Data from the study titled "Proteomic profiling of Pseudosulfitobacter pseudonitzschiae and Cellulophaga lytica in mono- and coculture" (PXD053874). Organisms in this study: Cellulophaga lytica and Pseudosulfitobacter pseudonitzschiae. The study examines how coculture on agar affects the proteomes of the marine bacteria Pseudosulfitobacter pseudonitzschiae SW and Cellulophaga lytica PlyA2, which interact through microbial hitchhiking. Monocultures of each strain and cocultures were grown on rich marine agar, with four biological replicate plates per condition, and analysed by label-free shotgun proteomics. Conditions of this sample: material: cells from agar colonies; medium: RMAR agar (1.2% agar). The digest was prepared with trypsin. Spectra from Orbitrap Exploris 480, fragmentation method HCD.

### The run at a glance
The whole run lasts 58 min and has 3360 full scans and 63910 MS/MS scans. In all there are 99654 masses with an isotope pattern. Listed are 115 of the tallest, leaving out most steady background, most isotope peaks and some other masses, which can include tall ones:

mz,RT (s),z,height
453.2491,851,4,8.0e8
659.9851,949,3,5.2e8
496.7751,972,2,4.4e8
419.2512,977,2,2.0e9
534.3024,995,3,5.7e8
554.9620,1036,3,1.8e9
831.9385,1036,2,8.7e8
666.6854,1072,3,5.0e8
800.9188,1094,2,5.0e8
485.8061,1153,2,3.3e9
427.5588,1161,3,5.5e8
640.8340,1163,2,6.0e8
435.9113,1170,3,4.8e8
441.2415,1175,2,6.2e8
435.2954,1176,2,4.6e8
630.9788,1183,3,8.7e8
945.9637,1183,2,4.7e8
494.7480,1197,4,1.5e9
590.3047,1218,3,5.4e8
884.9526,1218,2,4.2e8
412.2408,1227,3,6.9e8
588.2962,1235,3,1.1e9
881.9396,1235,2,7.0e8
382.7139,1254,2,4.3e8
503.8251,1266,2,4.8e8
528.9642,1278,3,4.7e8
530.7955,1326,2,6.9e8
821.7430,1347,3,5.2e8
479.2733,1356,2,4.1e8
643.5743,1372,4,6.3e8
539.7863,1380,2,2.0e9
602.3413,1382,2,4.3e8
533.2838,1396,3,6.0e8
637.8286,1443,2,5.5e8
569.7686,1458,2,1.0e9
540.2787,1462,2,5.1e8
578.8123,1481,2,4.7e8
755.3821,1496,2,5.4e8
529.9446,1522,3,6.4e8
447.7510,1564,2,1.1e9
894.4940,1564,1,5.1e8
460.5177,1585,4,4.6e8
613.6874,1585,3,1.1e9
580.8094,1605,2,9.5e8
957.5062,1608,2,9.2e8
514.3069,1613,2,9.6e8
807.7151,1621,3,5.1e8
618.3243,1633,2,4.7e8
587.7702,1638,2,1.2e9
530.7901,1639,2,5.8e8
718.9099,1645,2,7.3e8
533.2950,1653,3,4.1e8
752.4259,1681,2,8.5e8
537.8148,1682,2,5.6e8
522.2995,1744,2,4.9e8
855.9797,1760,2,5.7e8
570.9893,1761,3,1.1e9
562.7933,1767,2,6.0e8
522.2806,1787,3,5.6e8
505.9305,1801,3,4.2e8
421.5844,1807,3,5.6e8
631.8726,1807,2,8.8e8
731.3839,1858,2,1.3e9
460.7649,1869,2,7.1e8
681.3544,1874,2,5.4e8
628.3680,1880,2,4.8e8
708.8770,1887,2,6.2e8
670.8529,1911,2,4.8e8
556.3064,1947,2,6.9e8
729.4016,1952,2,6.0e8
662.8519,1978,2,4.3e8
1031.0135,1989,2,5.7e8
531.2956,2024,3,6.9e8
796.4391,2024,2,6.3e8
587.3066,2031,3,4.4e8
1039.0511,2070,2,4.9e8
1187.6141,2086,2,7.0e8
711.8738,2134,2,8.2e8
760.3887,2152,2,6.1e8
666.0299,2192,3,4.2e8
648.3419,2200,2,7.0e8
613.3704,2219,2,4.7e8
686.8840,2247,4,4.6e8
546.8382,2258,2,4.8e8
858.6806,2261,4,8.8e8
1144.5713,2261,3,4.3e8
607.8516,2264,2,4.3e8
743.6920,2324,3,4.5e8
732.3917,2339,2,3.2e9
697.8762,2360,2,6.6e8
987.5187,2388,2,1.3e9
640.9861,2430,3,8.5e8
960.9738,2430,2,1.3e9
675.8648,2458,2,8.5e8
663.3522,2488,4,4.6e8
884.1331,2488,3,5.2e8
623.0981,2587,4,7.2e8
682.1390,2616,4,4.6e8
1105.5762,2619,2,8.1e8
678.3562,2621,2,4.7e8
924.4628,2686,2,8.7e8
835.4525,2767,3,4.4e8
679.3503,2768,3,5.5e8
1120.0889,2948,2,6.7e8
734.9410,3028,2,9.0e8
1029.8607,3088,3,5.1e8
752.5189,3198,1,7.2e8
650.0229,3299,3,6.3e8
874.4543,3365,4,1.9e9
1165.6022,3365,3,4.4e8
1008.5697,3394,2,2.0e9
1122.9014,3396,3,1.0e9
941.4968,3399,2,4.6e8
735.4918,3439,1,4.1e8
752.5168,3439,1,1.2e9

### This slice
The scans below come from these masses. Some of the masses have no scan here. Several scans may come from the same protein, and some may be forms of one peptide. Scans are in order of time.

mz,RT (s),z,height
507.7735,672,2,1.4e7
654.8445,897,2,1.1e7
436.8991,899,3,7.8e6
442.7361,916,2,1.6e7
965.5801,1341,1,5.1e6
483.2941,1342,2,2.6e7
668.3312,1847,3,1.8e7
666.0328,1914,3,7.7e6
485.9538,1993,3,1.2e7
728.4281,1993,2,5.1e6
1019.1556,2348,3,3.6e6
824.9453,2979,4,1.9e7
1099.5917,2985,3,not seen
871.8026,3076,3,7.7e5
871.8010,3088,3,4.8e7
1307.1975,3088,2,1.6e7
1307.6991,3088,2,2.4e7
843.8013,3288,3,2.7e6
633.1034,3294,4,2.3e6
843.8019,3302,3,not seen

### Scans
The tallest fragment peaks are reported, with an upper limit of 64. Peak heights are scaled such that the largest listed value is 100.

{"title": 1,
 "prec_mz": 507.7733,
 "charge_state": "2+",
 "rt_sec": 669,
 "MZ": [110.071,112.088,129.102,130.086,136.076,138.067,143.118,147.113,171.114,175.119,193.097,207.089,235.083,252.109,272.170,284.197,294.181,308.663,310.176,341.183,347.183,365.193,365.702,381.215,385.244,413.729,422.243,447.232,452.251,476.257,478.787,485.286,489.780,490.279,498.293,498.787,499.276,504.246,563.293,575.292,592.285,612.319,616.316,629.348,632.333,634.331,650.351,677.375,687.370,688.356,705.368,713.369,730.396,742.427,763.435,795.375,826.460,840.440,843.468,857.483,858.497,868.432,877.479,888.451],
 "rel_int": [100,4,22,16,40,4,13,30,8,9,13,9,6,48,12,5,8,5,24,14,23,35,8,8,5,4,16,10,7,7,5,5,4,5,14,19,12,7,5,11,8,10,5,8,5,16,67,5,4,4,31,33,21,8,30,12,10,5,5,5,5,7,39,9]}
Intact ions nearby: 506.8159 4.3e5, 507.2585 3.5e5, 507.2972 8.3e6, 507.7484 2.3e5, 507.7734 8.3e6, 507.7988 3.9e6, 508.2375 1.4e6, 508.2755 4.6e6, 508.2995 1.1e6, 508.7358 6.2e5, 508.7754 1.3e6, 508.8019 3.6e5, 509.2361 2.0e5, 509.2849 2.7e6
Ion assignments: 147.113: y1+ +K; 310.176: y2+ +Y; 381.215: y3+ +A; 452.251: y4+ +A; 650.351: y6+ +PT; 763.435: y7+ +I; 877.479: y8+ +N; 252.109: b2+ +HN; 365.193: b3+ +I; 563.293: b5+ +PT; 634.331: b6+ +A; 705.368: b7+ +A; 868.432: b8+ +Y; 129.102: y1-H2O+; 130.086: y1-NH3+; 235.083: b2-NH3+; 347.183: b3-H2O+; 616.316: b6-H2O+; 308.663: b6-H2O++; 677.375: a7+; 840.440: a8+; 341.183: int. PTAA; 504.246: int. PTAAY; 110.071: Imm-H; 136.076: Imm-Y
Top candidate: HNIPTAAYK (confidence 99%)
From: Phosphoribosylamine--glycine ligase (purD, F0RHE9)
Apparently also in the isolation window: GLITNSRPR/2 at m/z 507.30, with 171.114: b2+; 175.119: y1+; 272.170: y2+; 284.197: b3+; 385.244: b4+; 629.348: y5+; 730.396: y6+

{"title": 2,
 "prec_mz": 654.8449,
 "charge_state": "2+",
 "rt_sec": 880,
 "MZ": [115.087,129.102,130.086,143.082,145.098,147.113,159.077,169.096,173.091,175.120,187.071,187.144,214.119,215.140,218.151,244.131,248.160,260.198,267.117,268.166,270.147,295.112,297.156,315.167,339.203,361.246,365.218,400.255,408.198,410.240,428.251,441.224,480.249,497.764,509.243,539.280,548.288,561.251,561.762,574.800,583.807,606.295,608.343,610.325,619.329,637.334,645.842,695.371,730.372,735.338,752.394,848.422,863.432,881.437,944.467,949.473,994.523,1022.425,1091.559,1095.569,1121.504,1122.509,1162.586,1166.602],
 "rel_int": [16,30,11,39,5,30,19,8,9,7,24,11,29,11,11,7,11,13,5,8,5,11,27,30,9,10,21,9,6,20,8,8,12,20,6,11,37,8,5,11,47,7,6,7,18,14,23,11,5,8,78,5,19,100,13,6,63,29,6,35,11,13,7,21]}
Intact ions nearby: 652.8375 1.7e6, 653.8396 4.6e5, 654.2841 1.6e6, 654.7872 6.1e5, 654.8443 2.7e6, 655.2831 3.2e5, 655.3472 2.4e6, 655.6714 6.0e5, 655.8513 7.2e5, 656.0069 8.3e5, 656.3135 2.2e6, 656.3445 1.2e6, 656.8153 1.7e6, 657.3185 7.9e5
Ion assignments: 147.113: y1+ +K; 218.151: y2+ +A; 365.218: y3+ +F; 480.249: y4+ +D; 608.343: y5+ +K; 695.371: y6+ +S; 752.394: y7+ +G; 881.437: y8+ +E; 441.224: y8++; 994.523: y9+ +L; 497.764: y9++; 1095.569: y10+ +T; 548.288: y10++; 1166.602: y11+ +A; 583.807: y11++; 619.329: y12++ +A; 143.082: b2+ +AA; 214.119: b3+ +A; 315.167: b4+ +T; 428.251: b5+ +L; 944.467: b10+; 129.102: y1-H2O+; 130.086: y1-NH3+; 863.432: y8-H2O+; 574.800: y11-H2O++; 610.325: y12-H2O++; 297.156: b4-H2O+; 410.240: b5-H2O+; 539.280: b6-H2O+; 115.087: a2+; 400.255: a5+; 645.842: p-H2O++; 145.098: int. AT-CO; 159.077: int. EG-CO; 173.091: int. AT; 187.071: int. EG; 187.144: int. TL-CO; 215.140: int. TL; 244.131: int. KD
Top candidate: AAATLEGSKDFAK (confidence 99%)
From: Phosphoribosylamine--glycine ligase (purD, F0RHE9)

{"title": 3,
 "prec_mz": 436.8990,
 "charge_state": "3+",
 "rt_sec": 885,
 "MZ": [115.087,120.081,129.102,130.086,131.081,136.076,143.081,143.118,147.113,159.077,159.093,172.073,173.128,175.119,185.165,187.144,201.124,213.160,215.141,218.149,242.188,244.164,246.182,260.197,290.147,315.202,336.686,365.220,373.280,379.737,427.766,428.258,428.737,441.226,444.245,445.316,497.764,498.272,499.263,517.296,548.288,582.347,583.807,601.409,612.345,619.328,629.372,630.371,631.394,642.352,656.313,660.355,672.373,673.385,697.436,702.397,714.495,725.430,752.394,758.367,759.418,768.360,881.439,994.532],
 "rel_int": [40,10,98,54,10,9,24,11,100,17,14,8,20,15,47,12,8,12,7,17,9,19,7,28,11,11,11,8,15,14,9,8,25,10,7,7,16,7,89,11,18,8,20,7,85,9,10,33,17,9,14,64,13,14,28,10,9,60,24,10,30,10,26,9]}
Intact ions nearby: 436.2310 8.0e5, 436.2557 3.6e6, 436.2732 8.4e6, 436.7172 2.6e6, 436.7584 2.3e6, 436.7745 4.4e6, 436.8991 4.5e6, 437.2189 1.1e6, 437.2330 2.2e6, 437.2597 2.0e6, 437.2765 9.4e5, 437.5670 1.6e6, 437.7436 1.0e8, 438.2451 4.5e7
The same neutral mass as scan 2, at another charge and at about the same time. Shared peaks include that scan's y7+, y8+, y8++, y9+, y9++, y10++, y11++ and y12++.
Ion assignments: 147.113: y1+ +K; 218.149: y2+ +A; 365.220: y3+ +F; 752.394: y7+; 881.439: y8+ +E; 441.226: y8++; 994.532: y9+ +L; 497.764: y9++; 548.288: y10++ +T; 583.807: y11++ +A; 619.328: y12++ +A; 143.081: b2+ +AA; 428.258: b5+ +ATL; 129.102: y1-H2O+; 130.086: y1-NH3+; 201.124: y2-NH3+; 115.087: a2+; 120.081: Imm-F
Top candidate: AAATLEGSKDFAK (confidence 99%)
From: Phosphoribosylamine--glycine ligase (purD, F0RHE9)

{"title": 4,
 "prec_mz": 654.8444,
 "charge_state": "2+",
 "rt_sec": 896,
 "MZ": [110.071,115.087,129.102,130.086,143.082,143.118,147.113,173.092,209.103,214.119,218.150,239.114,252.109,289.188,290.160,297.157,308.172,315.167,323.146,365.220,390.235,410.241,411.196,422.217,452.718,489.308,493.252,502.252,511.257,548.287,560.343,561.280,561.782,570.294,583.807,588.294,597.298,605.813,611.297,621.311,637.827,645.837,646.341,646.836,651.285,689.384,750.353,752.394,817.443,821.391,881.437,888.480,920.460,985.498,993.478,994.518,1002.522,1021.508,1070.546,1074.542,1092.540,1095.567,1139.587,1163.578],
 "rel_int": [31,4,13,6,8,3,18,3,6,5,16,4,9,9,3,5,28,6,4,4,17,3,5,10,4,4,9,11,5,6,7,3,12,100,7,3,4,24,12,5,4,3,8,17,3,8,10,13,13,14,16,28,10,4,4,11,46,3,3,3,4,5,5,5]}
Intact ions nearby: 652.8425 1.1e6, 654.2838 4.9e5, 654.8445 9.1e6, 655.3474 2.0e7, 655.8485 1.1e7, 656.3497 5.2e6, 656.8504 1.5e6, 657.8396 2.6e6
Same neutral mass as scan 3, at another charge and at about the same time. The peaks in common include that scan's y1+, y2+, y3+, y7+, y8+, y9+, y10++ and y11++.
Ion assignments: 147.113: y1+ +K; 218.150: y2+ +A; 365.220: y3+ +F; 752.394: y7+; 881.437: y8+ +E; 994.518: y9+ +L; 1095.567: y10+ +T; 548.287: y10++; 583.807: y11++ +A; 143.082: b2+ +AA; 214.119: b3+ +A; 315.167: b4+ +T; 129.102: y1-H2O+; 130.086: y1-NH3+; 297.157: b4-H2O+; 410.241: b5-H2O+; 115.087: a2+; 645.837: p-H2O++
Top candidate: AAATLEGSKDFAK (confidence 99%)
From: Phosphoribosylamine--glycine ligase (purD, F0RHE9)

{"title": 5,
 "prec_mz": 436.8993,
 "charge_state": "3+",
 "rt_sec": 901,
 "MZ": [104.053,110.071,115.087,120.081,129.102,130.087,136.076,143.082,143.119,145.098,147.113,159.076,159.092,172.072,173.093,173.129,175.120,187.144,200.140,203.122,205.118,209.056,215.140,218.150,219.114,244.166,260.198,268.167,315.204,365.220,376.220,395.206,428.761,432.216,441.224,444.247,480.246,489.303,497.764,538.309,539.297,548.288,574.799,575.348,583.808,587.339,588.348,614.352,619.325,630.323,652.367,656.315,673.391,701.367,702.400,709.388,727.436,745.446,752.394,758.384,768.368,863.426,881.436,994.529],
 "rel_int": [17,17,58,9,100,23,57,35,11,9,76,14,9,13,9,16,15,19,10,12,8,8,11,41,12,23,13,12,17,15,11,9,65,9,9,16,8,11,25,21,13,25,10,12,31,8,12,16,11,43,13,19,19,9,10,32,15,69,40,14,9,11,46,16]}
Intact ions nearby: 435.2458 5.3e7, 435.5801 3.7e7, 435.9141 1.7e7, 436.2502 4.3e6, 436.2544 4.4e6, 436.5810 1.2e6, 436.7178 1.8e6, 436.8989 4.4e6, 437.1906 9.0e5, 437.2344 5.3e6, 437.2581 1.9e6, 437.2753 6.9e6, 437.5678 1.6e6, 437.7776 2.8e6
The same neutral mass as scan 2, at another charge and at about the same time. Shared peaks include that scan's y7+, y8+, y8++, y9+, y9++, y10++, y11++ and y12++.
Ion assignments: 147.113: y1+ +K; 218.150: y2+ +A; 365.220: y3+ +F; 480.246: y4+ +D; 752.394: y7+ +GSK; 881.436: y8+ +E; 441.224: y8++; 994.529: y9+ +L; 497.764: y9++; 548.288: y10++ +T; 583.808: y11++ +A; 619.325: y12++ +A; 143.082: b2+ +AA; 129.102: y1-H2O+; 130.087: y1-NH3+; 200.140: y2-H2O+; 863.426: y8-H2O+; 432.216: y8-H2O++; 574.799: y11-H2O++; 115.087: a2+; 120.081: Imm-F
Top candidate: AAATLEGSKDFAK (confidence 99%)
From: Phosphoribosylamine--glycine ligase (purD, F0RHE9)
Apparently also in the isolation window: NGAWEAPK/2 at m/z 436.72, with 172.072: b2+; 244.166: y2+; 315.204: y3+; 444.247: y4+; 630.323: y5+; 701.367: y6+; 758.384: y7+

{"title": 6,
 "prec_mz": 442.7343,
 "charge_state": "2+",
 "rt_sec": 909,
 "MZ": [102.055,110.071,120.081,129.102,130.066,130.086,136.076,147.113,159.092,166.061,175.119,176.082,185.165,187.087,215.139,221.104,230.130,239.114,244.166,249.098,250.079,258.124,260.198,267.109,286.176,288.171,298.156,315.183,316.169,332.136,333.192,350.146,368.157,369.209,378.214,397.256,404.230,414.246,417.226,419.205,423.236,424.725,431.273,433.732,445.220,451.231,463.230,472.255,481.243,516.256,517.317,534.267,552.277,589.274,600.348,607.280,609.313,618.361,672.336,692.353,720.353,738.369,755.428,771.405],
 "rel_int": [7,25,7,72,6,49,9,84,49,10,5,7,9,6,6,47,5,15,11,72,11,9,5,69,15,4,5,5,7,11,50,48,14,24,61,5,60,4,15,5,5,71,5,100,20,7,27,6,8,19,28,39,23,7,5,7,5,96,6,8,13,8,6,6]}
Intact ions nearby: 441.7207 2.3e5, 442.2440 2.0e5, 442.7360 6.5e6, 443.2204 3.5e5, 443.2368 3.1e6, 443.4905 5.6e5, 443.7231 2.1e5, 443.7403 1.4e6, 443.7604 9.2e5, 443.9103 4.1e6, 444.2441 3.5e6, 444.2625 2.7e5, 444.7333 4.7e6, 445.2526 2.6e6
Ion assignments: 147.113: y1+ +K; 333.192: y2+ +W; 404.230: y3+ +A; 517.317: y4+ +I; 618.361: y5+ +T; 755.428: y6+ +H; 378.214: y6++; 267.109: b2+ +EH; 368.157: b3+ +T; 481.243: b4+ +I; 552.277: b5+ +A; 129.102: y1-H2O+; 130.086: y1-NH3+; 315.183: y2-H2O+; 316.169: y2-NH3+; 600.348: y5-H2O+; 369.209: y6-H2O++; 249.098: b2-H2O+; 350.146: b3-H2O+; 463.230: b4-H2O+; 534.267: b5-H2O+; 720.353: b6-H2O+; 102.055: a1+; 239.114: a2+; 433.732: p-H2O++; 215.139: int. TI; 230.130: int. AW-CO; 258.124: int. AW; 286.176: int. TIA; 423.236: int. HTIA; 472.255: int. TIAW; 110.071: Imm-H; 159.092: Imm-W
Top candidate: EHTIAWK (confidence 99%)
From: Phosphoribosylamine--glycine ligase (purD, F0RHE9)

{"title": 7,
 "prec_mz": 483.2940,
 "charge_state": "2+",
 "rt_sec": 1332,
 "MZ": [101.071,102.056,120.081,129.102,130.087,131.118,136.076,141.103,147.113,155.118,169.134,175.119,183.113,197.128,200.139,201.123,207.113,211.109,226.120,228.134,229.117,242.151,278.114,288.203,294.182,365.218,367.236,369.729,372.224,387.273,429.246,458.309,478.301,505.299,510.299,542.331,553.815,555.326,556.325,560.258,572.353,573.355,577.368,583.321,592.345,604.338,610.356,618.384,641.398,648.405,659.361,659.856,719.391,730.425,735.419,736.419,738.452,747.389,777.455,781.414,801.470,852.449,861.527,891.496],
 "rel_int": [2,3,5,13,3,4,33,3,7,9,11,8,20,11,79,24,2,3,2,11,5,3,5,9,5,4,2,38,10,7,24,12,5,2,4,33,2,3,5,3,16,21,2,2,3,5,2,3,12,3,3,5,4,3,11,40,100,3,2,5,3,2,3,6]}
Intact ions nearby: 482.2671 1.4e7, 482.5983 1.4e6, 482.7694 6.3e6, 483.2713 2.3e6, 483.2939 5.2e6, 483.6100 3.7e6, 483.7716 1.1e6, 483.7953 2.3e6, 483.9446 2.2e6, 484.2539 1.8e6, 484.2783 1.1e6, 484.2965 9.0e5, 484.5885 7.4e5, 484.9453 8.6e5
Ion assignments: 147.113: y1+ +K; 372.224: y3+ +PQ; 429.246: y4+ +G; 542.331: y5+ +I; 641.398: y6+ +V; 738.452: y7+ +P; 369.729: y7++; 228.134: b2+ +NI; 129.102: y1-H2O+; 130.087: y1-NH3+; 211.109: b2-NH3+; 801.470: b8-H2O+; 200.139: a2+; 169.134: int. PV-CO; 197.128: int. PV; 226.120: int. PQ; 367.236: int. PVIG; 592.345: int. PVIGPQ; 101.071: Imm-Q
Top candidate: NIPVIGPQK (confidence 99%)
From: Phosphoribosylamine--glycine ligase (purD, F0RHE9)
Apparently also in the isolation window: IQTSKNEAVLAFK/3 at m/z 483.61, with 242.151: b2+; 294.182: y2+; 365.218: y3+; 478.301: y4+; 577.368: y5+; 648.405: y6+; 777.455: y7+; 891.496: y8+

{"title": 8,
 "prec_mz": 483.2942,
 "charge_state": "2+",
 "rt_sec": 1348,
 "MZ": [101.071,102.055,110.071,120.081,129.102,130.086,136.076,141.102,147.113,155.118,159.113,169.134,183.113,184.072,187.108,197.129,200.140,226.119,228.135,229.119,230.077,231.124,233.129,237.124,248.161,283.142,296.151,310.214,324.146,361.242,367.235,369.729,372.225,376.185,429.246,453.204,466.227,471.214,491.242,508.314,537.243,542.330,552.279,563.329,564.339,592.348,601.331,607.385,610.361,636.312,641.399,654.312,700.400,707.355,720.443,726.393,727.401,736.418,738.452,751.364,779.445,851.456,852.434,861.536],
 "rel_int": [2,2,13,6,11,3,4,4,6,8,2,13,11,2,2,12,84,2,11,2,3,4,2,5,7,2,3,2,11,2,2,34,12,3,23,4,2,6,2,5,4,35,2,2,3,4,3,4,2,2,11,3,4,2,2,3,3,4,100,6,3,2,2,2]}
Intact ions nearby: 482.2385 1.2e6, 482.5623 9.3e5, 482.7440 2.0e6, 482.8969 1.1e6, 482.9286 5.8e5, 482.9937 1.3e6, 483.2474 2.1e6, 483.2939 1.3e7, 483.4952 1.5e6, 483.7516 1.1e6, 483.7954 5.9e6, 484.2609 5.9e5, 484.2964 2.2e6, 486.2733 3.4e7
Same precursor as scan 7 and at about the same time. Recurring here: that scan's b2+, y1+, y3+, y4+, y5+, y6+, y7+ and y7++.
Ion assignments: 147.113: y1+ +K; 372.225: y3+ +PQ; 429.246: y4+ +G; 542.330: y5+ +I; 641.399: y6+ +V; 738.452: y7+ +P; 369.729: y7++; 228.135: b2+ +NI; 129.102: y1-H2O+; 130.086: y1-NH3+; 200.140: a2+; 169.134: int. PV-CO; 197.129: int. PV; 226.119: int. PQ; 283.142: int. GPQ; 310.214: int. IPV; 367.235: int. PVIG; 592.348: int. PVIGPQ; 101.071: Imm-Q
Top candidate: NIPVIGPQK (confidence 99%)
From: Phosphoribosylamine--glycine ligase (purD, F0RHE9)

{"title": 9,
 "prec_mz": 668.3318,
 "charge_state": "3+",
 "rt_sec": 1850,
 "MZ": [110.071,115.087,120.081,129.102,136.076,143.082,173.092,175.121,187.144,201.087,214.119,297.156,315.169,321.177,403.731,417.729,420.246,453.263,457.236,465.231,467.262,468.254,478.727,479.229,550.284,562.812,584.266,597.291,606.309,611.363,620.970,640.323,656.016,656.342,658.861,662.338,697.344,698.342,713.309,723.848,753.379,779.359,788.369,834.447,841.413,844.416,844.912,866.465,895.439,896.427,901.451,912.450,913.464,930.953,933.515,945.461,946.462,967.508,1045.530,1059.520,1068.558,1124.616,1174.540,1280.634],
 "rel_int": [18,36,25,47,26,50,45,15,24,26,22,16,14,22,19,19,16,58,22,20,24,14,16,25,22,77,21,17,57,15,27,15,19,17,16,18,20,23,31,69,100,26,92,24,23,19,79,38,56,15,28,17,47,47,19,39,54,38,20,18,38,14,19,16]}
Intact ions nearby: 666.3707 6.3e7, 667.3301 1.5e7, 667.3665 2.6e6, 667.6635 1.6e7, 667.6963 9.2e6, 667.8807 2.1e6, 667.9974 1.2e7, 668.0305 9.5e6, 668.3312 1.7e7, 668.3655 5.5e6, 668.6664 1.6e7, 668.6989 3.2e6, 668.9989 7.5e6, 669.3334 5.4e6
Against scan 5, the neutral mass is about 694.30 Da heavier. The peaks in common include that scan's b2+. Shifted by that mass, divided by the ion's charge: scan 5's y1+ to 841.413 (y6+ here), y2+ to 912.450 (y7+ here), y3+ to 1059.520 (y8+ here), y4+ to 1174.540 (y9+ here), y8++ to 788.369 (y13++ here).
Ion assignments: 175.121: y1+ +R; 584.266: y4+ +FMM; 713.309: y5+ +E; 841.413: y6+ +K; 912.450: y7+ +A; 1059.520: y8+ +F; 1174.540: y9+ +D; 723.848: y12++ +GSK; 788.369: y13++ +E; 844.912: y14++ +L; 895.439: y15++ +T; 597.291: y15+++; 930.953: y16++ +A; 620.970: y16+++; 143.082: b2+ +AA; 214.119: b3+ +A; 315.169: b4+ +T; 779.359: y13-H2O++; 297.156: b4-H2O+; 115.087: a2+; 662.338: p-H2O+++; 120.081: Imm-F
Top candidate: AAATLEGSKDFAKEFMMR (confidence 99%)
From: Phosphoribosylamine--glycine ligase (purD, F0RHE9)
Apparently also in the isolation window: SLRDKYAVTTLFGEVSSK/3 at m/z 667.70, with 321.177: y3+; 420.246: y4+; 606.309: y6+; 753.379: y7+; 834.447: b7+; 866.465: y8+; 933.515: b8+; 967.508: y9+; 1068.558: y10+

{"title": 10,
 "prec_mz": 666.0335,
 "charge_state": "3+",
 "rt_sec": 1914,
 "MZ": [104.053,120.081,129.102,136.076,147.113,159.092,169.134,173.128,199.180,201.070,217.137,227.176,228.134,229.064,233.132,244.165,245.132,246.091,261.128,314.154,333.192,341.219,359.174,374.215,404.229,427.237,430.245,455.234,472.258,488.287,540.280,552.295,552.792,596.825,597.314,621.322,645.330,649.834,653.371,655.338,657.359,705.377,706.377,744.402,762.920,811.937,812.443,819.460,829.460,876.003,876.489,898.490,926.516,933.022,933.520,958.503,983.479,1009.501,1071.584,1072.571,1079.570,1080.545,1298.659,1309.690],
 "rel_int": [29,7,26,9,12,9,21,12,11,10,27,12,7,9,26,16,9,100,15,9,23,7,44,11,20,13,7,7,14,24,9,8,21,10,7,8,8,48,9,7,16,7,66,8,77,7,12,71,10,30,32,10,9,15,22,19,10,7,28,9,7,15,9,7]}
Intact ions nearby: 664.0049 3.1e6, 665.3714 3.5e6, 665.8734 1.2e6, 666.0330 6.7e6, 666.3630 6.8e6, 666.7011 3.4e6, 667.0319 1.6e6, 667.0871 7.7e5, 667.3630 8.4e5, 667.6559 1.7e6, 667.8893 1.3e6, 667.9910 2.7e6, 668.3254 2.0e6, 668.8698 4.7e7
Compared with scan 6, this peptide measures about 1111.62 Da heavier. The peaks in common include scan 6's y1+, y2+ and y3+.
Ion assignments: 147.113: y1+ +K; 333.192: y2+ +W; 404.229: y3+ +A; 621.322: y11++; 1298.659: y12+ +G; 649.834: y12++; 706.377: y13++ +L; 762.920: y14++ +I; 819.460: y15++ +L; 876.003: y16++ +I; 933.022: y17++ +N; 246.091: b2+ +MN; 359.174: b3+ +I; 472.258: b4+ +L; 129.102: y1-H2O+; 1079.570: y9-H2O+; 229.064: b2-NH3+; 455.234: b4-NH3+; 199.180: int. IL-CO; 227.176: int. IL; 228.134: int. NI; 341.219: int. NIL; 104.053: Imm-M; 159.092: Imm-W; 933.520: y17++ isotope
Top candidate: MNILILGSGGREHTIAWK (confidence 99%)
From: Phosphoribosylamine--glycine ligase (purD, F0RHE9)

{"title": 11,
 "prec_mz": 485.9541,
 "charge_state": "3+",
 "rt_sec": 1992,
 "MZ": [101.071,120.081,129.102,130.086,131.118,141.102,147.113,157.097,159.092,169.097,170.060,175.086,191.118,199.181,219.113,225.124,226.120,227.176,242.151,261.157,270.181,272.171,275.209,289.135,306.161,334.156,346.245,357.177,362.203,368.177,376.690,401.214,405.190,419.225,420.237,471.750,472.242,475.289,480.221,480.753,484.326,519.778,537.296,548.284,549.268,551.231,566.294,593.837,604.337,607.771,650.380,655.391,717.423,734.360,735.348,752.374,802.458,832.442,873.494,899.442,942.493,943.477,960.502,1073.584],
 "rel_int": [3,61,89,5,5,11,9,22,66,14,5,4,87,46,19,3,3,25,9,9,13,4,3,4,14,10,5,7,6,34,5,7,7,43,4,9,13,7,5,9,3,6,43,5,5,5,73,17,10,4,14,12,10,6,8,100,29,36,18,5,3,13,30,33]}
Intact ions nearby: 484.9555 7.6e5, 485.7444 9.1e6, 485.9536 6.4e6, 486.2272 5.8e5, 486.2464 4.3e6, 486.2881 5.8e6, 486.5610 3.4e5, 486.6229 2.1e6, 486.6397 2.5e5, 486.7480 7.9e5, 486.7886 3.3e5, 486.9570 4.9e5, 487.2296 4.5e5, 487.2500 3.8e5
Ion assignments: 147.113: y1+ +K; 275.209: y2+ +K; 346.245: y3+ +A; 475.289: y4+ +E; 604.337: y5+ +E; 832.442: y7+ +DL; 960.502: y8+ +Q; 480.753: y8++; 1073.584: y9+ +L; 537.296: y9++; 593.837: y10++ +I; 650.380: y11++ +L; 157.097: b2+ +GV; 270.181: b3+ +L; 130.086: y1-NH3+; 942.493: y8-H2O+; 943.477: y8-NH3+; 471.750: y8-H2O++; 472.242: y8-NH3++; 129.102: a2+; 357.177: int. LQD; 101.071: Imm-Q
Top candidate: GVLILQDLEEAKK (confidence 99%)
From: Phosphoribosylamine--glycine ligase (purD, F0RHE9)
Apparently also in the isolation window: AFWFGTNK/2 at m/z 485.74, with 219.113: b2+; 261.157: y2+; 362.203: y3+; 405.190: b3+; 419.225: y4+; 566.294: y5+; 752.374: y6+; 899.442: y7+

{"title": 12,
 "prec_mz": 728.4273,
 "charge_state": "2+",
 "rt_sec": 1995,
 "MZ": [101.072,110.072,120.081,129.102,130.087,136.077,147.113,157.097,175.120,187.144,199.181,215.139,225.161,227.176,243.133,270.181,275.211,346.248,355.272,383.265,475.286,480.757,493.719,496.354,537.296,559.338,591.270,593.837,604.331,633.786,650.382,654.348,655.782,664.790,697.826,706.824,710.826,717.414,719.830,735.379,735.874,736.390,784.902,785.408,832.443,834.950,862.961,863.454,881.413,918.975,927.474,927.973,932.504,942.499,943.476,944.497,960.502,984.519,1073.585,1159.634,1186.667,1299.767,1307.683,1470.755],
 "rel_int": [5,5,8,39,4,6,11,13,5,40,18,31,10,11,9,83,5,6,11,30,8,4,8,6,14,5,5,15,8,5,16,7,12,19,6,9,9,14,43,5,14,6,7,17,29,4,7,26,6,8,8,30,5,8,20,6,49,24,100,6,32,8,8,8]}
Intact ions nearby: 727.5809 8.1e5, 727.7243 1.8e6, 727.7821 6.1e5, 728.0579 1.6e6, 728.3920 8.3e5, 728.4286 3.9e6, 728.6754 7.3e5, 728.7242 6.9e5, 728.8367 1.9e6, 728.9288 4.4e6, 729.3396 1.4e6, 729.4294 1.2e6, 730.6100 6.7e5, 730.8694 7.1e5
Same neutral mass as scan 11, at another charge and at about the same time. Shared peaks include scan 11's y5+, y7+, y8+, y8++, y9+, y9++, y10++ and y11++.
Ion assignments: 147.113: y1+ +K; 275.211: y2+ +K; 346.248: y3+ +A; 475.286: y4+ +E; 604.331: y5+ +E; 717.414: y6+ +L; 832.443: y7+ +D; 960.502: y8+ +Q; 480.757: y8++; 1073.585: y9+ +L; 537.296: y9++; 1186.667: y10+ +I; 593.837: y10++; 1299.767: y11+ +L; 650.382: y11++; 157.097: b2+ +GV; 270.181: b3+ +L; 383.265: b4+ +I; 496.354: b5+ +L; 130.087: y1-NH3+; 942.499: y8-H2O+; 943.476: y8-NH3+; 129.102: a2+; 355.272: a4+; 199.181: int. LI-CO; 215.139: int. LE-CO; 227.176: int. LI; 243.133: int. LE; 101.072: Imm-Q
Top candidate: GVLILQDLEEAKK (confidence 99%)
From: Phosphoribosylamine--glycine ligase (purD, F0RHE9)

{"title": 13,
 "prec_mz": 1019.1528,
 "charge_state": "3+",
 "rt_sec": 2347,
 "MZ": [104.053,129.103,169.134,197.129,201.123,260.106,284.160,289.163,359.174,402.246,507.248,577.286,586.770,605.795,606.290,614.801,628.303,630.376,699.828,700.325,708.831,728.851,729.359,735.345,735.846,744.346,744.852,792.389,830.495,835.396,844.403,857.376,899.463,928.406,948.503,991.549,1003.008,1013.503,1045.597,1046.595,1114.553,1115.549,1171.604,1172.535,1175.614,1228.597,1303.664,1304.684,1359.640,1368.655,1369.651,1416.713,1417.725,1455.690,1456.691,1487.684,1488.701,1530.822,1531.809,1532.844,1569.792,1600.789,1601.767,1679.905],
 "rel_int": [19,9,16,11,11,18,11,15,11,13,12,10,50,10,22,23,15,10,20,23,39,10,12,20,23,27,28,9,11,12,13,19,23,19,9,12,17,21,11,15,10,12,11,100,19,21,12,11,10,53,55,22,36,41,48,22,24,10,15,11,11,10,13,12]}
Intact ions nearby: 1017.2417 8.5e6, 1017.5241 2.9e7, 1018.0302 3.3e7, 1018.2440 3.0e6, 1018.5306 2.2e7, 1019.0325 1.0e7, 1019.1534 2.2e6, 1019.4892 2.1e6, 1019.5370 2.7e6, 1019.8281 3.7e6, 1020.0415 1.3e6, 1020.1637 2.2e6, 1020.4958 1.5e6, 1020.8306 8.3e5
Ion assignments: 857.376: y7+; 928.406: y8+ +A; 1172.535: y10+ +PF; 586.770: y10++; 1368.655: y12+ +PV; 1455.690: y13+ +S; 628.303: b6+; 729.359: b7+ +T; 899.463: b9+ +GL; 1013.503: b10+ +N; 507.248: b10++; 1114.553: b11+ +T; 1228.597: b13+ +GG; 614.801: b13++; 1359.640: b14+ +M; 708.831: b15++ +G; 1487.684: b16+ +A; 744.346: b16++; 1600.789: b17+ +I; 844.403: b18++ +S; 129.103: y1-H2O+; 577.286: b12-H2O++; 605.795: b13-H2O++; 606.290: b13-NH3++; 699.828: b15-H2O++; 700.325: b15-NH3++; 735.345: b16-H2O++; 735.846: b16-NH3++; 792.389: b17-NH3++; 835.396: b18-H2O++; 169.134: int. PV-CO; 197.129: int. PV; 201.123: int. IS; 260.106: int. MGA; 284.160: int. SPV; 104.053: Imm-M; 744.852: b16++ isotope; 1115.549: b11+ isotope; 1369.651: y12+ isotope; 1456.691: y13+ isotope
Top candidate: RIGEGDTGLNTGGMGAISPVPFASEEFMSK (confidence 90%)
From: Phosphoribosylamine--glycine ligase (purD, F0RHE9)

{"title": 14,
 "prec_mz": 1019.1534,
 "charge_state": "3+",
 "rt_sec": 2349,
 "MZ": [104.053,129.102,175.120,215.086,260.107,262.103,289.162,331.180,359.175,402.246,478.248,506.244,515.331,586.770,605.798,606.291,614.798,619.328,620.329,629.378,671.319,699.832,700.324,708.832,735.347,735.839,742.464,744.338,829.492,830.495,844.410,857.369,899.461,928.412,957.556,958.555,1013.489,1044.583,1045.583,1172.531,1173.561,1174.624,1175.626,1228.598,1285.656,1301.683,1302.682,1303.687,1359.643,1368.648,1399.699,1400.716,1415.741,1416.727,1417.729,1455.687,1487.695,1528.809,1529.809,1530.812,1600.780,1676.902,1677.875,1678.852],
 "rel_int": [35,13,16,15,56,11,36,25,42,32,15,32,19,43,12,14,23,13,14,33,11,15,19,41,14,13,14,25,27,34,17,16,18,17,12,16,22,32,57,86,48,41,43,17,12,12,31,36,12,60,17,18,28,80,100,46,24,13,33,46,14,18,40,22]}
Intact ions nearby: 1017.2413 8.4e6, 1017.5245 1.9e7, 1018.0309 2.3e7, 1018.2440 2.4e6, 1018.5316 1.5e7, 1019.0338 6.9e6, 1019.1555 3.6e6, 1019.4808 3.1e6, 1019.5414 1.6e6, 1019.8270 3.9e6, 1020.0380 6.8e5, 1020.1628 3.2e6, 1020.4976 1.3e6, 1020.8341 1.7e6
Same precursor as scan 13 and at about the same time. Shared peaks include that scan's b17+, b18++, y7+, y8+, y10+, y10++, y12+ and y13+.
Ion assignments: 857.369: y7+; 928.412: y8+ +A; 1172.531: y10+ +PF; 586.770: y10++; 1368.648: y12+ +PV; 1455.687: y13+ +S; 899.461: b9+; 1228.598: b13+; 614.798: b13++; 1359.643: b14+ +M; 708.832: b15++ +G; 1487.695: b16+ +A; 1600.780: b17+ +I; 844.410: b18++ +S; 129.102: y1-H2O+; 605.798: b13-H2O++; 606.291: b13-NH3++; 671.319: b14-H2O++; 699.832: b15-H2O++; 700.324: b15-NH3++; 735.347: b16-H2O++; 735.839: b16-NH3++; 260.107: int. MGA; 104.053: Imm-M
Top candidate: RIGEGDTGLNTGGMGAISPVPFASEEFMSK (confidence 90%)
From: Phosphoribosylamine--glycine ligase (purD, F0RHE9)

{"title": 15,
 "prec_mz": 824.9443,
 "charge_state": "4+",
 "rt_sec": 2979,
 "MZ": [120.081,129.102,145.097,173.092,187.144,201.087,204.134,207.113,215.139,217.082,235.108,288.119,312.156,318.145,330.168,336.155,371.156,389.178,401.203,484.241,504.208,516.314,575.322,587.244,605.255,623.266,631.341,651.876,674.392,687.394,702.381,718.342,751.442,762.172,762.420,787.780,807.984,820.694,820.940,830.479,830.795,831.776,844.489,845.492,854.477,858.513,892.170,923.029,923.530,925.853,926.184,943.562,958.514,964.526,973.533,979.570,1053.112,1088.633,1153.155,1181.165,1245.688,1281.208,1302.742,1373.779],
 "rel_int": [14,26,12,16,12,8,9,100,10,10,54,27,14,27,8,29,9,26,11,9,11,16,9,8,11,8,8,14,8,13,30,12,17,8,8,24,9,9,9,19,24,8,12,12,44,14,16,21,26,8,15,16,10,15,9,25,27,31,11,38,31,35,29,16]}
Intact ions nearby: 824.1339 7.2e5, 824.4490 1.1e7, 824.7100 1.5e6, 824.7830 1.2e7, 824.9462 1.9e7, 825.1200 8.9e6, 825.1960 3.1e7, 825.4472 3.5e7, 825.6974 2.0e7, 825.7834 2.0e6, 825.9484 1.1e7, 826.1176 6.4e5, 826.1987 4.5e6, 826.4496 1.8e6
Ion assignments: 204.134: y2+ +GK; 516.314: y6+; 631.341: y7+ +D; 702.381: y8+ +A; 830.479: y9+ +K; 943.562: y10+ +L; 1302.742: y13+ +PYV; 651.876: y13++; 1373.779: y14+ +A; 687.394: y14++; 751.442: y15++ +K; 807.984: y16++ +L; 858.513: y17++ +T; 923.029: y18++ +E; 979.570: y19++ +L; 1053.112: y20++ +F; 1088.633: y21++ +A; 1181.165: y23++ +GQ; 787.780: y23+++; 1245.688: y24++ +E; 830.795: y24+++; 1281.208: y25++ +A; 854.477: y25+++; 892.170: y26+++ +L; 925.853: y27+++ +T; 235.108: b2+ +SF; 336.155: b3+ +T; 623.266: b6+ +ADT; 129.102: y1-H2O+; 318.145: b3-H2O+; 389.178: b4-H2O+; 504.208: b5-H2O+; 605.255: b6-H2O+; 718.342: b7-H2O+; 207.113: a2+; 820.694: p-NH3++++; 145.097: int. TA-CO; 173.092: int. TA; 187.144: int. TL-CO; 201.087: int. AE; 215.139: int. TL; 217.082: int. DT; 288.119: int. TAD; 312.156: int. DTL-H2O; 330.168: int. DTL; 401.203: int. ADTL; 120.081: Imm-F; 820.940: p-NH3++++ isotope; 923.530: y18++ isotope; 926.184: y27+++ isotope
Top candidate: SFTADTLAEGQAFLETLKAPYVLKADGLAAGK (confidence 99%)
From: Phosphoribosylamine--glycine ligase (purD, F0RHE9)

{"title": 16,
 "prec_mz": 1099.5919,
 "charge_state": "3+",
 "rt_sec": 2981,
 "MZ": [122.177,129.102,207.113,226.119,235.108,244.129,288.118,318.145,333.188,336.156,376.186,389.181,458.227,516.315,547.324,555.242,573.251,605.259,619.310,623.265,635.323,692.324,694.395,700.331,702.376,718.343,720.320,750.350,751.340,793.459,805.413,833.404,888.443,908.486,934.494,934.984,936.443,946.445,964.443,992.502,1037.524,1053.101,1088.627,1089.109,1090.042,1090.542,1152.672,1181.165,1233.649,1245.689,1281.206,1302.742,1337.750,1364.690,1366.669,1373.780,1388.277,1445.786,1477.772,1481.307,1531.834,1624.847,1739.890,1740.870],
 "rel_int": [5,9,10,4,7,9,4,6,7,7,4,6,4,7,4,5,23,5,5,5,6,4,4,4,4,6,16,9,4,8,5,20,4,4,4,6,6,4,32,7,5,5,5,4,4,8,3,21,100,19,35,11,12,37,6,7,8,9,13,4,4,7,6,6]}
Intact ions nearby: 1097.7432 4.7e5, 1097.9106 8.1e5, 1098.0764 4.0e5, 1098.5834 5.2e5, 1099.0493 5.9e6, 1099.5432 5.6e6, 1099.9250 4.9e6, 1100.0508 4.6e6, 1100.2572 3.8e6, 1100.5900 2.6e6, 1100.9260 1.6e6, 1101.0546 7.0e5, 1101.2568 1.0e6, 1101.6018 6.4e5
The same neutral mass as scan 15, at another charge and at about the same time. Recurring here: that scan's y8+, y13+, y14+, y20++, y21++, y23++, y24++ and y25++.
Ion assignments: 516.315: y6+; 702.376: y8+ +AD; 1302.742: y13+; 1373.780: y14+ +A; 1053.101: y20++; 1088.627: y21++ +A; 1181.165: y23++ +GQ; 1245.689: y24++ +E; 1281.206: y25++ +A; 1337.750: y26++ +L; 1388.277: y27++ +T; 1445.786: y28++ +D; 1481.307: y29++ +A; 1531.834: y30++ +T; 235.108: b2+ +SF; 336.156: b3+ +T; 623.265: b6+ +ADT; 936.443: b9+ +LAE; 129.102: y1-H2O+; 318.145: b3-H2O+; 389.181: b4-H2O+; 605.259: b6-H2O+; 718.343: b7-H2O+; 1037.524: b20-H2O++; 207.113: a2+; 288.118: int. TAD
Top candidate: SFTADTLAEGQAFLETLKAPYVLKADGLAAGK (confidence 90%)
From: Phosphoribosylamine--glycine ligase (purD, F0RHE9)

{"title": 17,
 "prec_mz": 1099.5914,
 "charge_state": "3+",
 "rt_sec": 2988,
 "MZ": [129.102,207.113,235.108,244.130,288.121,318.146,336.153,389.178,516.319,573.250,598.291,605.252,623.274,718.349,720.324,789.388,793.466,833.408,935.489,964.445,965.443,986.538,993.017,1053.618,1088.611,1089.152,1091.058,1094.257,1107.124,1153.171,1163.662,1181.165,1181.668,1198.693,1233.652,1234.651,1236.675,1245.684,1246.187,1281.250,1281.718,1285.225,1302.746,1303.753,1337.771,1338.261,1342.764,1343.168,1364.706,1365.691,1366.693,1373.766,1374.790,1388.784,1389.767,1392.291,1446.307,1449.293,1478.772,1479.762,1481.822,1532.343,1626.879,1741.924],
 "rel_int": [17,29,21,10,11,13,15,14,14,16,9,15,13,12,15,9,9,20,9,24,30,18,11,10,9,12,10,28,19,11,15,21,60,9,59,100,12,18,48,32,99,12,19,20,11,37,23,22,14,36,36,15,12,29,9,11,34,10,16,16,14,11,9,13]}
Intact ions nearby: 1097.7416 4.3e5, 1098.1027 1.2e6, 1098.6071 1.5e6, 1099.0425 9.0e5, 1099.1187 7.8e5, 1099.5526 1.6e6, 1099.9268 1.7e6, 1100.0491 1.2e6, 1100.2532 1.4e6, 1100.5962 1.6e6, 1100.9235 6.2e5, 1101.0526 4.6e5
Same precursor as scan 16 and at about the same time. Shared peaks include that scan's b6+, y6+, y13+, y14+, y21++, y23++, y24++ and y26++.
Ion assignments: 516.319: y6+; 1302.746: y13+; 1373.766: y14+ +A; 1088.611: y21++; 1181.165: y23++ +GQ; 1245.684: y24++ +E; 1337.771: y26++ +LA; 235.108: b2+ +SF; 336.153: b3+ +T; 623.274: b6+ +ADT; 129.102: y1-H2O+; 1236.675: y24-H2O++; 318.146: b3-H2O+; 389.178: b4-H2O+; 605.252: b6-H2O+; 718.349: b7-H2O+; 789.388: b8-H2O+; 207.113: a2+; 1246.187: y24++ isotope; 1303.753: y13+ isotope
Top candidate: SFTADTLAEGQAFLETLKAPYVLKADGLAAGK (confidence 90%)
From: Phosphoribosylamine--glycine ligase (purD, F0RHE9)

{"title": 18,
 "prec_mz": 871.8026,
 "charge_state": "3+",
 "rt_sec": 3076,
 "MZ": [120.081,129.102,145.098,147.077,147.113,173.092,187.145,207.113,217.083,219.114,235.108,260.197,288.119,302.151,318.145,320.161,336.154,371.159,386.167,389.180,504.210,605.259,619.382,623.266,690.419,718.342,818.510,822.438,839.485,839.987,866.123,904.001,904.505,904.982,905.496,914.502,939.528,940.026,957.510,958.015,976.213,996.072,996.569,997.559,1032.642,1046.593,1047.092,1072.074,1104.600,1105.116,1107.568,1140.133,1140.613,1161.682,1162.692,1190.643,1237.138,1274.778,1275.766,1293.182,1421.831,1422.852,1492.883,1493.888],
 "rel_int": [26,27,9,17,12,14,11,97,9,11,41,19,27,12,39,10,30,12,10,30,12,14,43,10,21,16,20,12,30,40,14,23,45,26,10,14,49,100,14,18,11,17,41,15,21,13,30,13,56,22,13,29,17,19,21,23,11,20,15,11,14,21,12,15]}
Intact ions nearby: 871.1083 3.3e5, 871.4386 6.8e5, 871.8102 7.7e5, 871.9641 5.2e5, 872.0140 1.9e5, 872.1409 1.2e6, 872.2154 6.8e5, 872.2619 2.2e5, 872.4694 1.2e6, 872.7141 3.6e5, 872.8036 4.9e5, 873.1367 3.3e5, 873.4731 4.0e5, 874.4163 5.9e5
Compared with scan 15, this peptide measures about 683.36 Da lighter. The peaks in common include that scan's b2+, b3+ and b6+. Moved by the same mass, divided by the ion's charge: that scan's y9+ to 147.113 (y1+ here), y10+ to 260.197 (y2+ here), y13+ to 619.382 (y5+ here), y14+ to 690.419 (y6+ here), y23++ to 839.485 (y15++ here).
Ion assignments: 147.113: y1+ +K; 260.197: y2+ +L; 619.382: y5+ +PYV; 690.419: y6+ +A; 818.510: y7+ +K; 1032.642: y9+ +TL; 1161.682: y10+ +E; 1274.778: y11+ +L; 1421.831: y12+ +F; 1492.883: y13+ +A; 839.485: y15++ +GQ; 904.001: y16++ +E; 939.528: y17++ +A; 996.072: y18++ +L; 1046.593: y19++ +T; 235.108: b2+ +SF; 336.154: b3+ +T; 623.266: b6+ +ADT; 129.102: y1-H2O+; 318.145: b3-H2O+; 389.180: b4-H2O+; 504.210: b5-H2O+; 605.259: b6-H2O+; 718.342: b7-H2O+; 207.113: a2+; 866.123: p-NH3+++; 145.098: int. TA-CO; 173.092: int. TA; 217.083: int. DT; 219.114: int. AF; 288.119: int. TAD; 302.151: int. FTA-H2O; 320.161: int. FTA; 386.167: int. AEGQ; 120.081: Imm-F; 839.987: y15++ isotope; 904.505: y16++ isotope; 940.026: y17++ isotope; 1047.092: y19++ isotope; 1162.692: y10+ isotope; 1493.888: y13+ isotope
Top candidate: SFTADTLAEGQAFLETLKAPYVLK (confidence 99%)
From: Phosphoribosylamine--glycine ligase (purD, F0RHE9)

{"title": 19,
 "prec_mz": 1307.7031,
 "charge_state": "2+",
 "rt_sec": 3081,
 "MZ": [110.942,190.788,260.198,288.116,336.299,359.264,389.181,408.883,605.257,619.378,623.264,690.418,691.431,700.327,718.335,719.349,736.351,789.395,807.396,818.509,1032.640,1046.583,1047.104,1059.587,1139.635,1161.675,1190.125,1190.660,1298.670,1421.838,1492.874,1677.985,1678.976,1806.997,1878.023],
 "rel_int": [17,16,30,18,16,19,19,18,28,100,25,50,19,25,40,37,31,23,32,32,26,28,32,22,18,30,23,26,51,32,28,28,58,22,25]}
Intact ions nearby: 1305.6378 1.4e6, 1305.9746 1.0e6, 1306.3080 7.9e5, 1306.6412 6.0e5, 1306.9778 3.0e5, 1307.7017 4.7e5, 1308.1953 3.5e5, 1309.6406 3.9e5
Ion assignments: 260.198: y2+ +LK; 359.264: y3+ +V; 619.378: y5+ +PY; 690.418: y6+ +A; 818.509: y7+ +K; 1032.640: y9+ +TL; 1161.675: y10+ +E; 1421.838: y12+ +FL; 1492.874: y13+ +A; 1806.997: y16+ +EGQ; 1878.023: y17+ +A; 1046.583: y19++ +TL; 1139.635: y21++ +AD; 1190.125: y22++ +T; 623.264: b6+; 736.351: b7+ +L; 807.396: b8+ +A; 389.181: b4-H2O+; 605.257: b6-H2O+; 718.335: b7-H2O+; 1298.670: p-NH3++; 288.116: int. TAD
Top candidate: SFTADTLAEGQAFLETLKAPYVLK as its M+1 isotope (confidence 99%)
From: Phosphoribosylamine--glycine ligase (purD, F0RHE9)

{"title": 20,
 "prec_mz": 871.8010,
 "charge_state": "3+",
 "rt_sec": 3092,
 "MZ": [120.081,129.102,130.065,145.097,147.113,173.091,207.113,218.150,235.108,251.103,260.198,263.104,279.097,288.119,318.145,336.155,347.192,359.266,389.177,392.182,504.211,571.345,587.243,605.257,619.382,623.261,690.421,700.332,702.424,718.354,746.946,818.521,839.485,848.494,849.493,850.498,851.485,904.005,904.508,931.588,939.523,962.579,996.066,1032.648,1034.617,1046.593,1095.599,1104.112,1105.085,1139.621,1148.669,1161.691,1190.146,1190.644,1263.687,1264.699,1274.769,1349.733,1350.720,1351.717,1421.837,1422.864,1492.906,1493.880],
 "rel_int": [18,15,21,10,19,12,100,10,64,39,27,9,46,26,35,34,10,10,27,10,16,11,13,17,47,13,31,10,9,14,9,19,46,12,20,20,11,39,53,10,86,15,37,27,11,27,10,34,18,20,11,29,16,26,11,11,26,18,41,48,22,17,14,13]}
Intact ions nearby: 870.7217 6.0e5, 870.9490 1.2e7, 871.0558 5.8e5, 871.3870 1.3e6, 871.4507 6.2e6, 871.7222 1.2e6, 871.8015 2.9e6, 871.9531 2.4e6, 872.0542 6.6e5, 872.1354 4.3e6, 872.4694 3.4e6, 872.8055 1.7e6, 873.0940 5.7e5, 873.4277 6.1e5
Same precursor as scan 18 and at about the same time. Recurring here: scan 18's y10+, y11+, y12+, y15++, y16++, y17++, y18++ and y19++.
Ion assignments: 147.113: y1+ +K; 260.198: y2+ +L; 359.266: y3+ +V; 619.382: y5+ +PY; 690.421: y6+ +A; 818.521: y7+ +K; 931.588: y8+ +L; 1032.648: y9+ +T; 1161.691: y10+ +E; 1274.769: y11+ +L; 1421.837: y12+ +F; 746.946: y13++ +A; 839.485: y15++ +GQ; 904.005: y16++ +E; 939.523: y17++ +A; 996.066: y18++ +L; 1046.593: y19++ +T; 1104.112: y20++ +D; 1139.621: y21++ +A; 1190.146: y22++ +T; 1263.687: y23++ +F; 235.108: b2+ +SF; 336.155: b3+ +T; 623.261: b6+ +ADT; 129.102: y1-H2O+; 702.424: y12-H2O++; 1095.599: y20-NH3++; 318.145: b3-H2O+; 389.177: b4-H2O+; 504.211: b5-H2O+; 605.257: b6-H2O+; 207.113: a2+; 145.097: int. TA-CO; 173.091: int. TA; 288.119: int. TAD; 120.081: Imm-F; 904.508: y16++ isotope; 1190.644: y22++ isotope
Top candidate: SFTADTLAEGQAFLETLKAPYVLK (confidence 99%)
From: Phosphoribosylamine--glycine ligase (purD, F0RHE9)

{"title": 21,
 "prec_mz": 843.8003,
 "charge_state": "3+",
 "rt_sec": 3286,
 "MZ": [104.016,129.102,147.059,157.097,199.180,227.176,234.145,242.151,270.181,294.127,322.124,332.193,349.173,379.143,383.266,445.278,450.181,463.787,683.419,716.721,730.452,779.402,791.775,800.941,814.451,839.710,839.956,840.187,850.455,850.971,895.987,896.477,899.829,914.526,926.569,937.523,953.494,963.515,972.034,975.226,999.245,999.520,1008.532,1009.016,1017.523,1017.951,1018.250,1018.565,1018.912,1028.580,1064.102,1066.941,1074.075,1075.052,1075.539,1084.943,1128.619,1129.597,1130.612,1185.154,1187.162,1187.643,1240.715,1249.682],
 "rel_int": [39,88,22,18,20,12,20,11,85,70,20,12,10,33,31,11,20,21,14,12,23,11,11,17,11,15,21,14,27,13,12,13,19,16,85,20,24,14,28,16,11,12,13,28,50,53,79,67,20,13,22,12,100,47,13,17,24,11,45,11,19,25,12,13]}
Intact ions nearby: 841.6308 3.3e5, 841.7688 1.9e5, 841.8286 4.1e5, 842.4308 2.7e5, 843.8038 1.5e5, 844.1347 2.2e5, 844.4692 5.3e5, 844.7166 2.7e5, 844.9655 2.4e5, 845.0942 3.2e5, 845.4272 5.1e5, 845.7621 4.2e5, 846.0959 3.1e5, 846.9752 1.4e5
Relative to scan 11, this peptide measures about 1073.54 Da heavier. Recurring here: that scan's b2+ and b3+. Moved by the same mass, divided by the ion's charge: that scan's y8++ to 1017.523 (y18++ here), y9++ to 1074.075 (y19++ here), y10++ to 1130.612 (y20++ here), y11++ to 1187.162 (y21++ here).
Ion assignments: 234.145: y2+ +SK; 349.173: y3+ +D; 779.402: y7+; 963.515: y9+ +LA; 895.987: y16++; 953.494: y17++ +D; 1017.523: y18++ +Q; 1074.075: y19++ +L; 1130.612: y20++ +I; 1187.162: y21++ +L; 791.775: y21+++; 157.097: b2+ +GV; 270.181: b3+ +L; 383.266: b4+ +I; 1075.539: y10-NH3+; 1008.532: y18-H2O++; 1009.016: y18-NH3++; 129.102: a2+
Top candidate: GVLILQDLEEAKKELASMLVDSK (confidence 90%)
From: Phosphoribosylamine--glycine ligase (purD, F0RHE9)

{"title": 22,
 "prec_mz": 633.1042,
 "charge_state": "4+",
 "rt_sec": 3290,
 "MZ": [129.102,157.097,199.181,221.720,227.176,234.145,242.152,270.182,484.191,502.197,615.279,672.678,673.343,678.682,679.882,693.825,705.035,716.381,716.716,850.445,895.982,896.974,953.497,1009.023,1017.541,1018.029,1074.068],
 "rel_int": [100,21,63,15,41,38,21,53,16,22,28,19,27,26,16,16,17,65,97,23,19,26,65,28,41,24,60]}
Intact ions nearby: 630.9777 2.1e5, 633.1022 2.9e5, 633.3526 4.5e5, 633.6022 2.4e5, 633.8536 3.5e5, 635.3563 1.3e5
The same neutral mass as scan 21, in a different charge state and at about the same time. Shared peaks include that scan's b2+, b3+, y2+, y16++, y17++ and y19++.
Ion assignments: 234.145: y2+ +SK; 895.982: y16++; 953.497: y17++ +D; 678.682: y18+++ +Q; 1074.068: y19++ +L; 716.381: y19+++; 157.097: b2+ +GV; 270.182: b3+ +L; 129.102: a2+; 199.181: int. LI-CO; 227.176: int. LI; 242.152: int. LQ; 716.716: y19+++ isotope
Top candidate: GVLILQDLEEAKKELASMLVDSK (confidence 90%)
From: Phosphoribosylamine--glycine ligase (purD, F0RHE9)

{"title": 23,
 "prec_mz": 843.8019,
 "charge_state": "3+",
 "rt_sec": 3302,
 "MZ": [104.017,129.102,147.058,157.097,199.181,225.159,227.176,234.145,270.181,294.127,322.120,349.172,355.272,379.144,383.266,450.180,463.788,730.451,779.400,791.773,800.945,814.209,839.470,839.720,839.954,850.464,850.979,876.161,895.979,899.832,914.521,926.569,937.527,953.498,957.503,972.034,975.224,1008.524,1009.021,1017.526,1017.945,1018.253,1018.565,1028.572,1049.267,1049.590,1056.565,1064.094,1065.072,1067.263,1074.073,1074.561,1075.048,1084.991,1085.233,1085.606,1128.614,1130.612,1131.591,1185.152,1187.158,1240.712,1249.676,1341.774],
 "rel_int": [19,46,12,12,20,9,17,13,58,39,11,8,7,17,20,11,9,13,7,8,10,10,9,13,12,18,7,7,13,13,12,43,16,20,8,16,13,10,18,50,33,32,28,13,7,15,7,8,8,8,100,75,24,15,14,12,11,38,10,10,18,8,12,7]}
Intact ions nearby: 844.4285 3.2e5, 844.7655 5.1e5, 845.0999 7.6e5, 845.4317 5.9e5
Same neutral mass as scan 22, at another charge and at about the same time. The peaks in common include that scan's b2+, b3+, y2+, y16++, y17++ and y19++.
Ion assignments: 234.145: y2+ +SK; 349.172: y3+ +D; 779.400: y7+; 895.979: y16++; 953.498: y17++ +D; 1017.526: y18++ +Q; 1074.073: y19++ +L; 1130.612: y20++ +I; 1187.158: y21++ +L; 791.773: y21+++; 157.097: b2+ +GV; 270.181: b3+ +L; 383.266: b4+ +I; 1074.561: y10-H2O+; 1008.524: y18-H2O++; 1009.021: y18-NH3++; 1065.072: y19-H2O++; 129.102: a2+; 355.272: a4+; 199.181: int. LI-CO; 227.176: int. LI
Top candidate: GVLILQDLEEAKKELASMLVDSK (confidence 90%)
From: Phosphoribosylamine--glycine ligase (purD, F0RHE9)

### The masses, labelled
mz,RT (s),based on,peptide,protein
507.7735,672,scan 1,HNIPTAAYK,purD
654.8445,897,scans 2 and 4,AAATLEGSKDFAK,purD
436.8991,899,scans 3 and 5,AAATLEGSKDFAK,purD
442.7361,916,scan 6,EHTIAWK,purD
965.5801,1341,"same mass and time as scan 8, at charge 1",NIPVIGPQK,purD
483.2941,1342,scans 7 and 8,NIPVIGPQK,purD
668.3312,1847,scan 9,AAATLEGSKDFAKEFMMR,purD
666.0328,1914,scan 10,MNILILGSGGREHTIAWK,purD
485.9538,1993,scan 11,GVLILQDLEEAKK,purD
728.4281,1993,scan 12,GVLILQDLEEAKK,purD
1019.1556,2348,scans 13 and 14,RIGEGDTGLNTGGMGAISPVPFASEEFMSK,purD
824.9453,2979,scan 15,SFTADTLAEGQAFLETLKAPYVLKADGLAAGK,purD
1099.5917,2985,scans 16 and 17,SFTADTLAEGQAFLETLKAPYVLKADGLAAGK,purD
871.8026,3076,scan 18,SFTADTLAEGQAFLETLKAPYVLK,purD
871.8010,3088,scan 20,SFTADTLAEGQAFLETLKAPYVLK,purD
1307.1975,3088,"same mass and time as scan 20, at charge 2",SFTADTLAEGQAFLETLKAPYVLK,purD
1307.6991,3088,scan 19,SFTADTLAEGQAFLETLKAPYVLK as its M+1 isotope,purD
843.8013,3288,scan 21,GVLILQDLEEAKKELASMLVDSK,purD
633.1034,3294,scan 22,GVLILQDLEEAKKELASMLVDSK,purD
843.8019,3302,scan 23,GVLILQDLEEAKKELASMLVDSK,purD

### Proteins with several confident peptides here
- Scans 1, 2, 3, 4, 5, 6, 7, 8, 9, 10, 11, 12, 13, 14, 15, 16, 17, 18, 19, 20, 21, 22 and 23: 11 peptides of Phosphoribosylamine--glycine ligase (purD, F0RHE9). These scans cover residues 1-18, 90-180 and 221-250 of its 423 residues.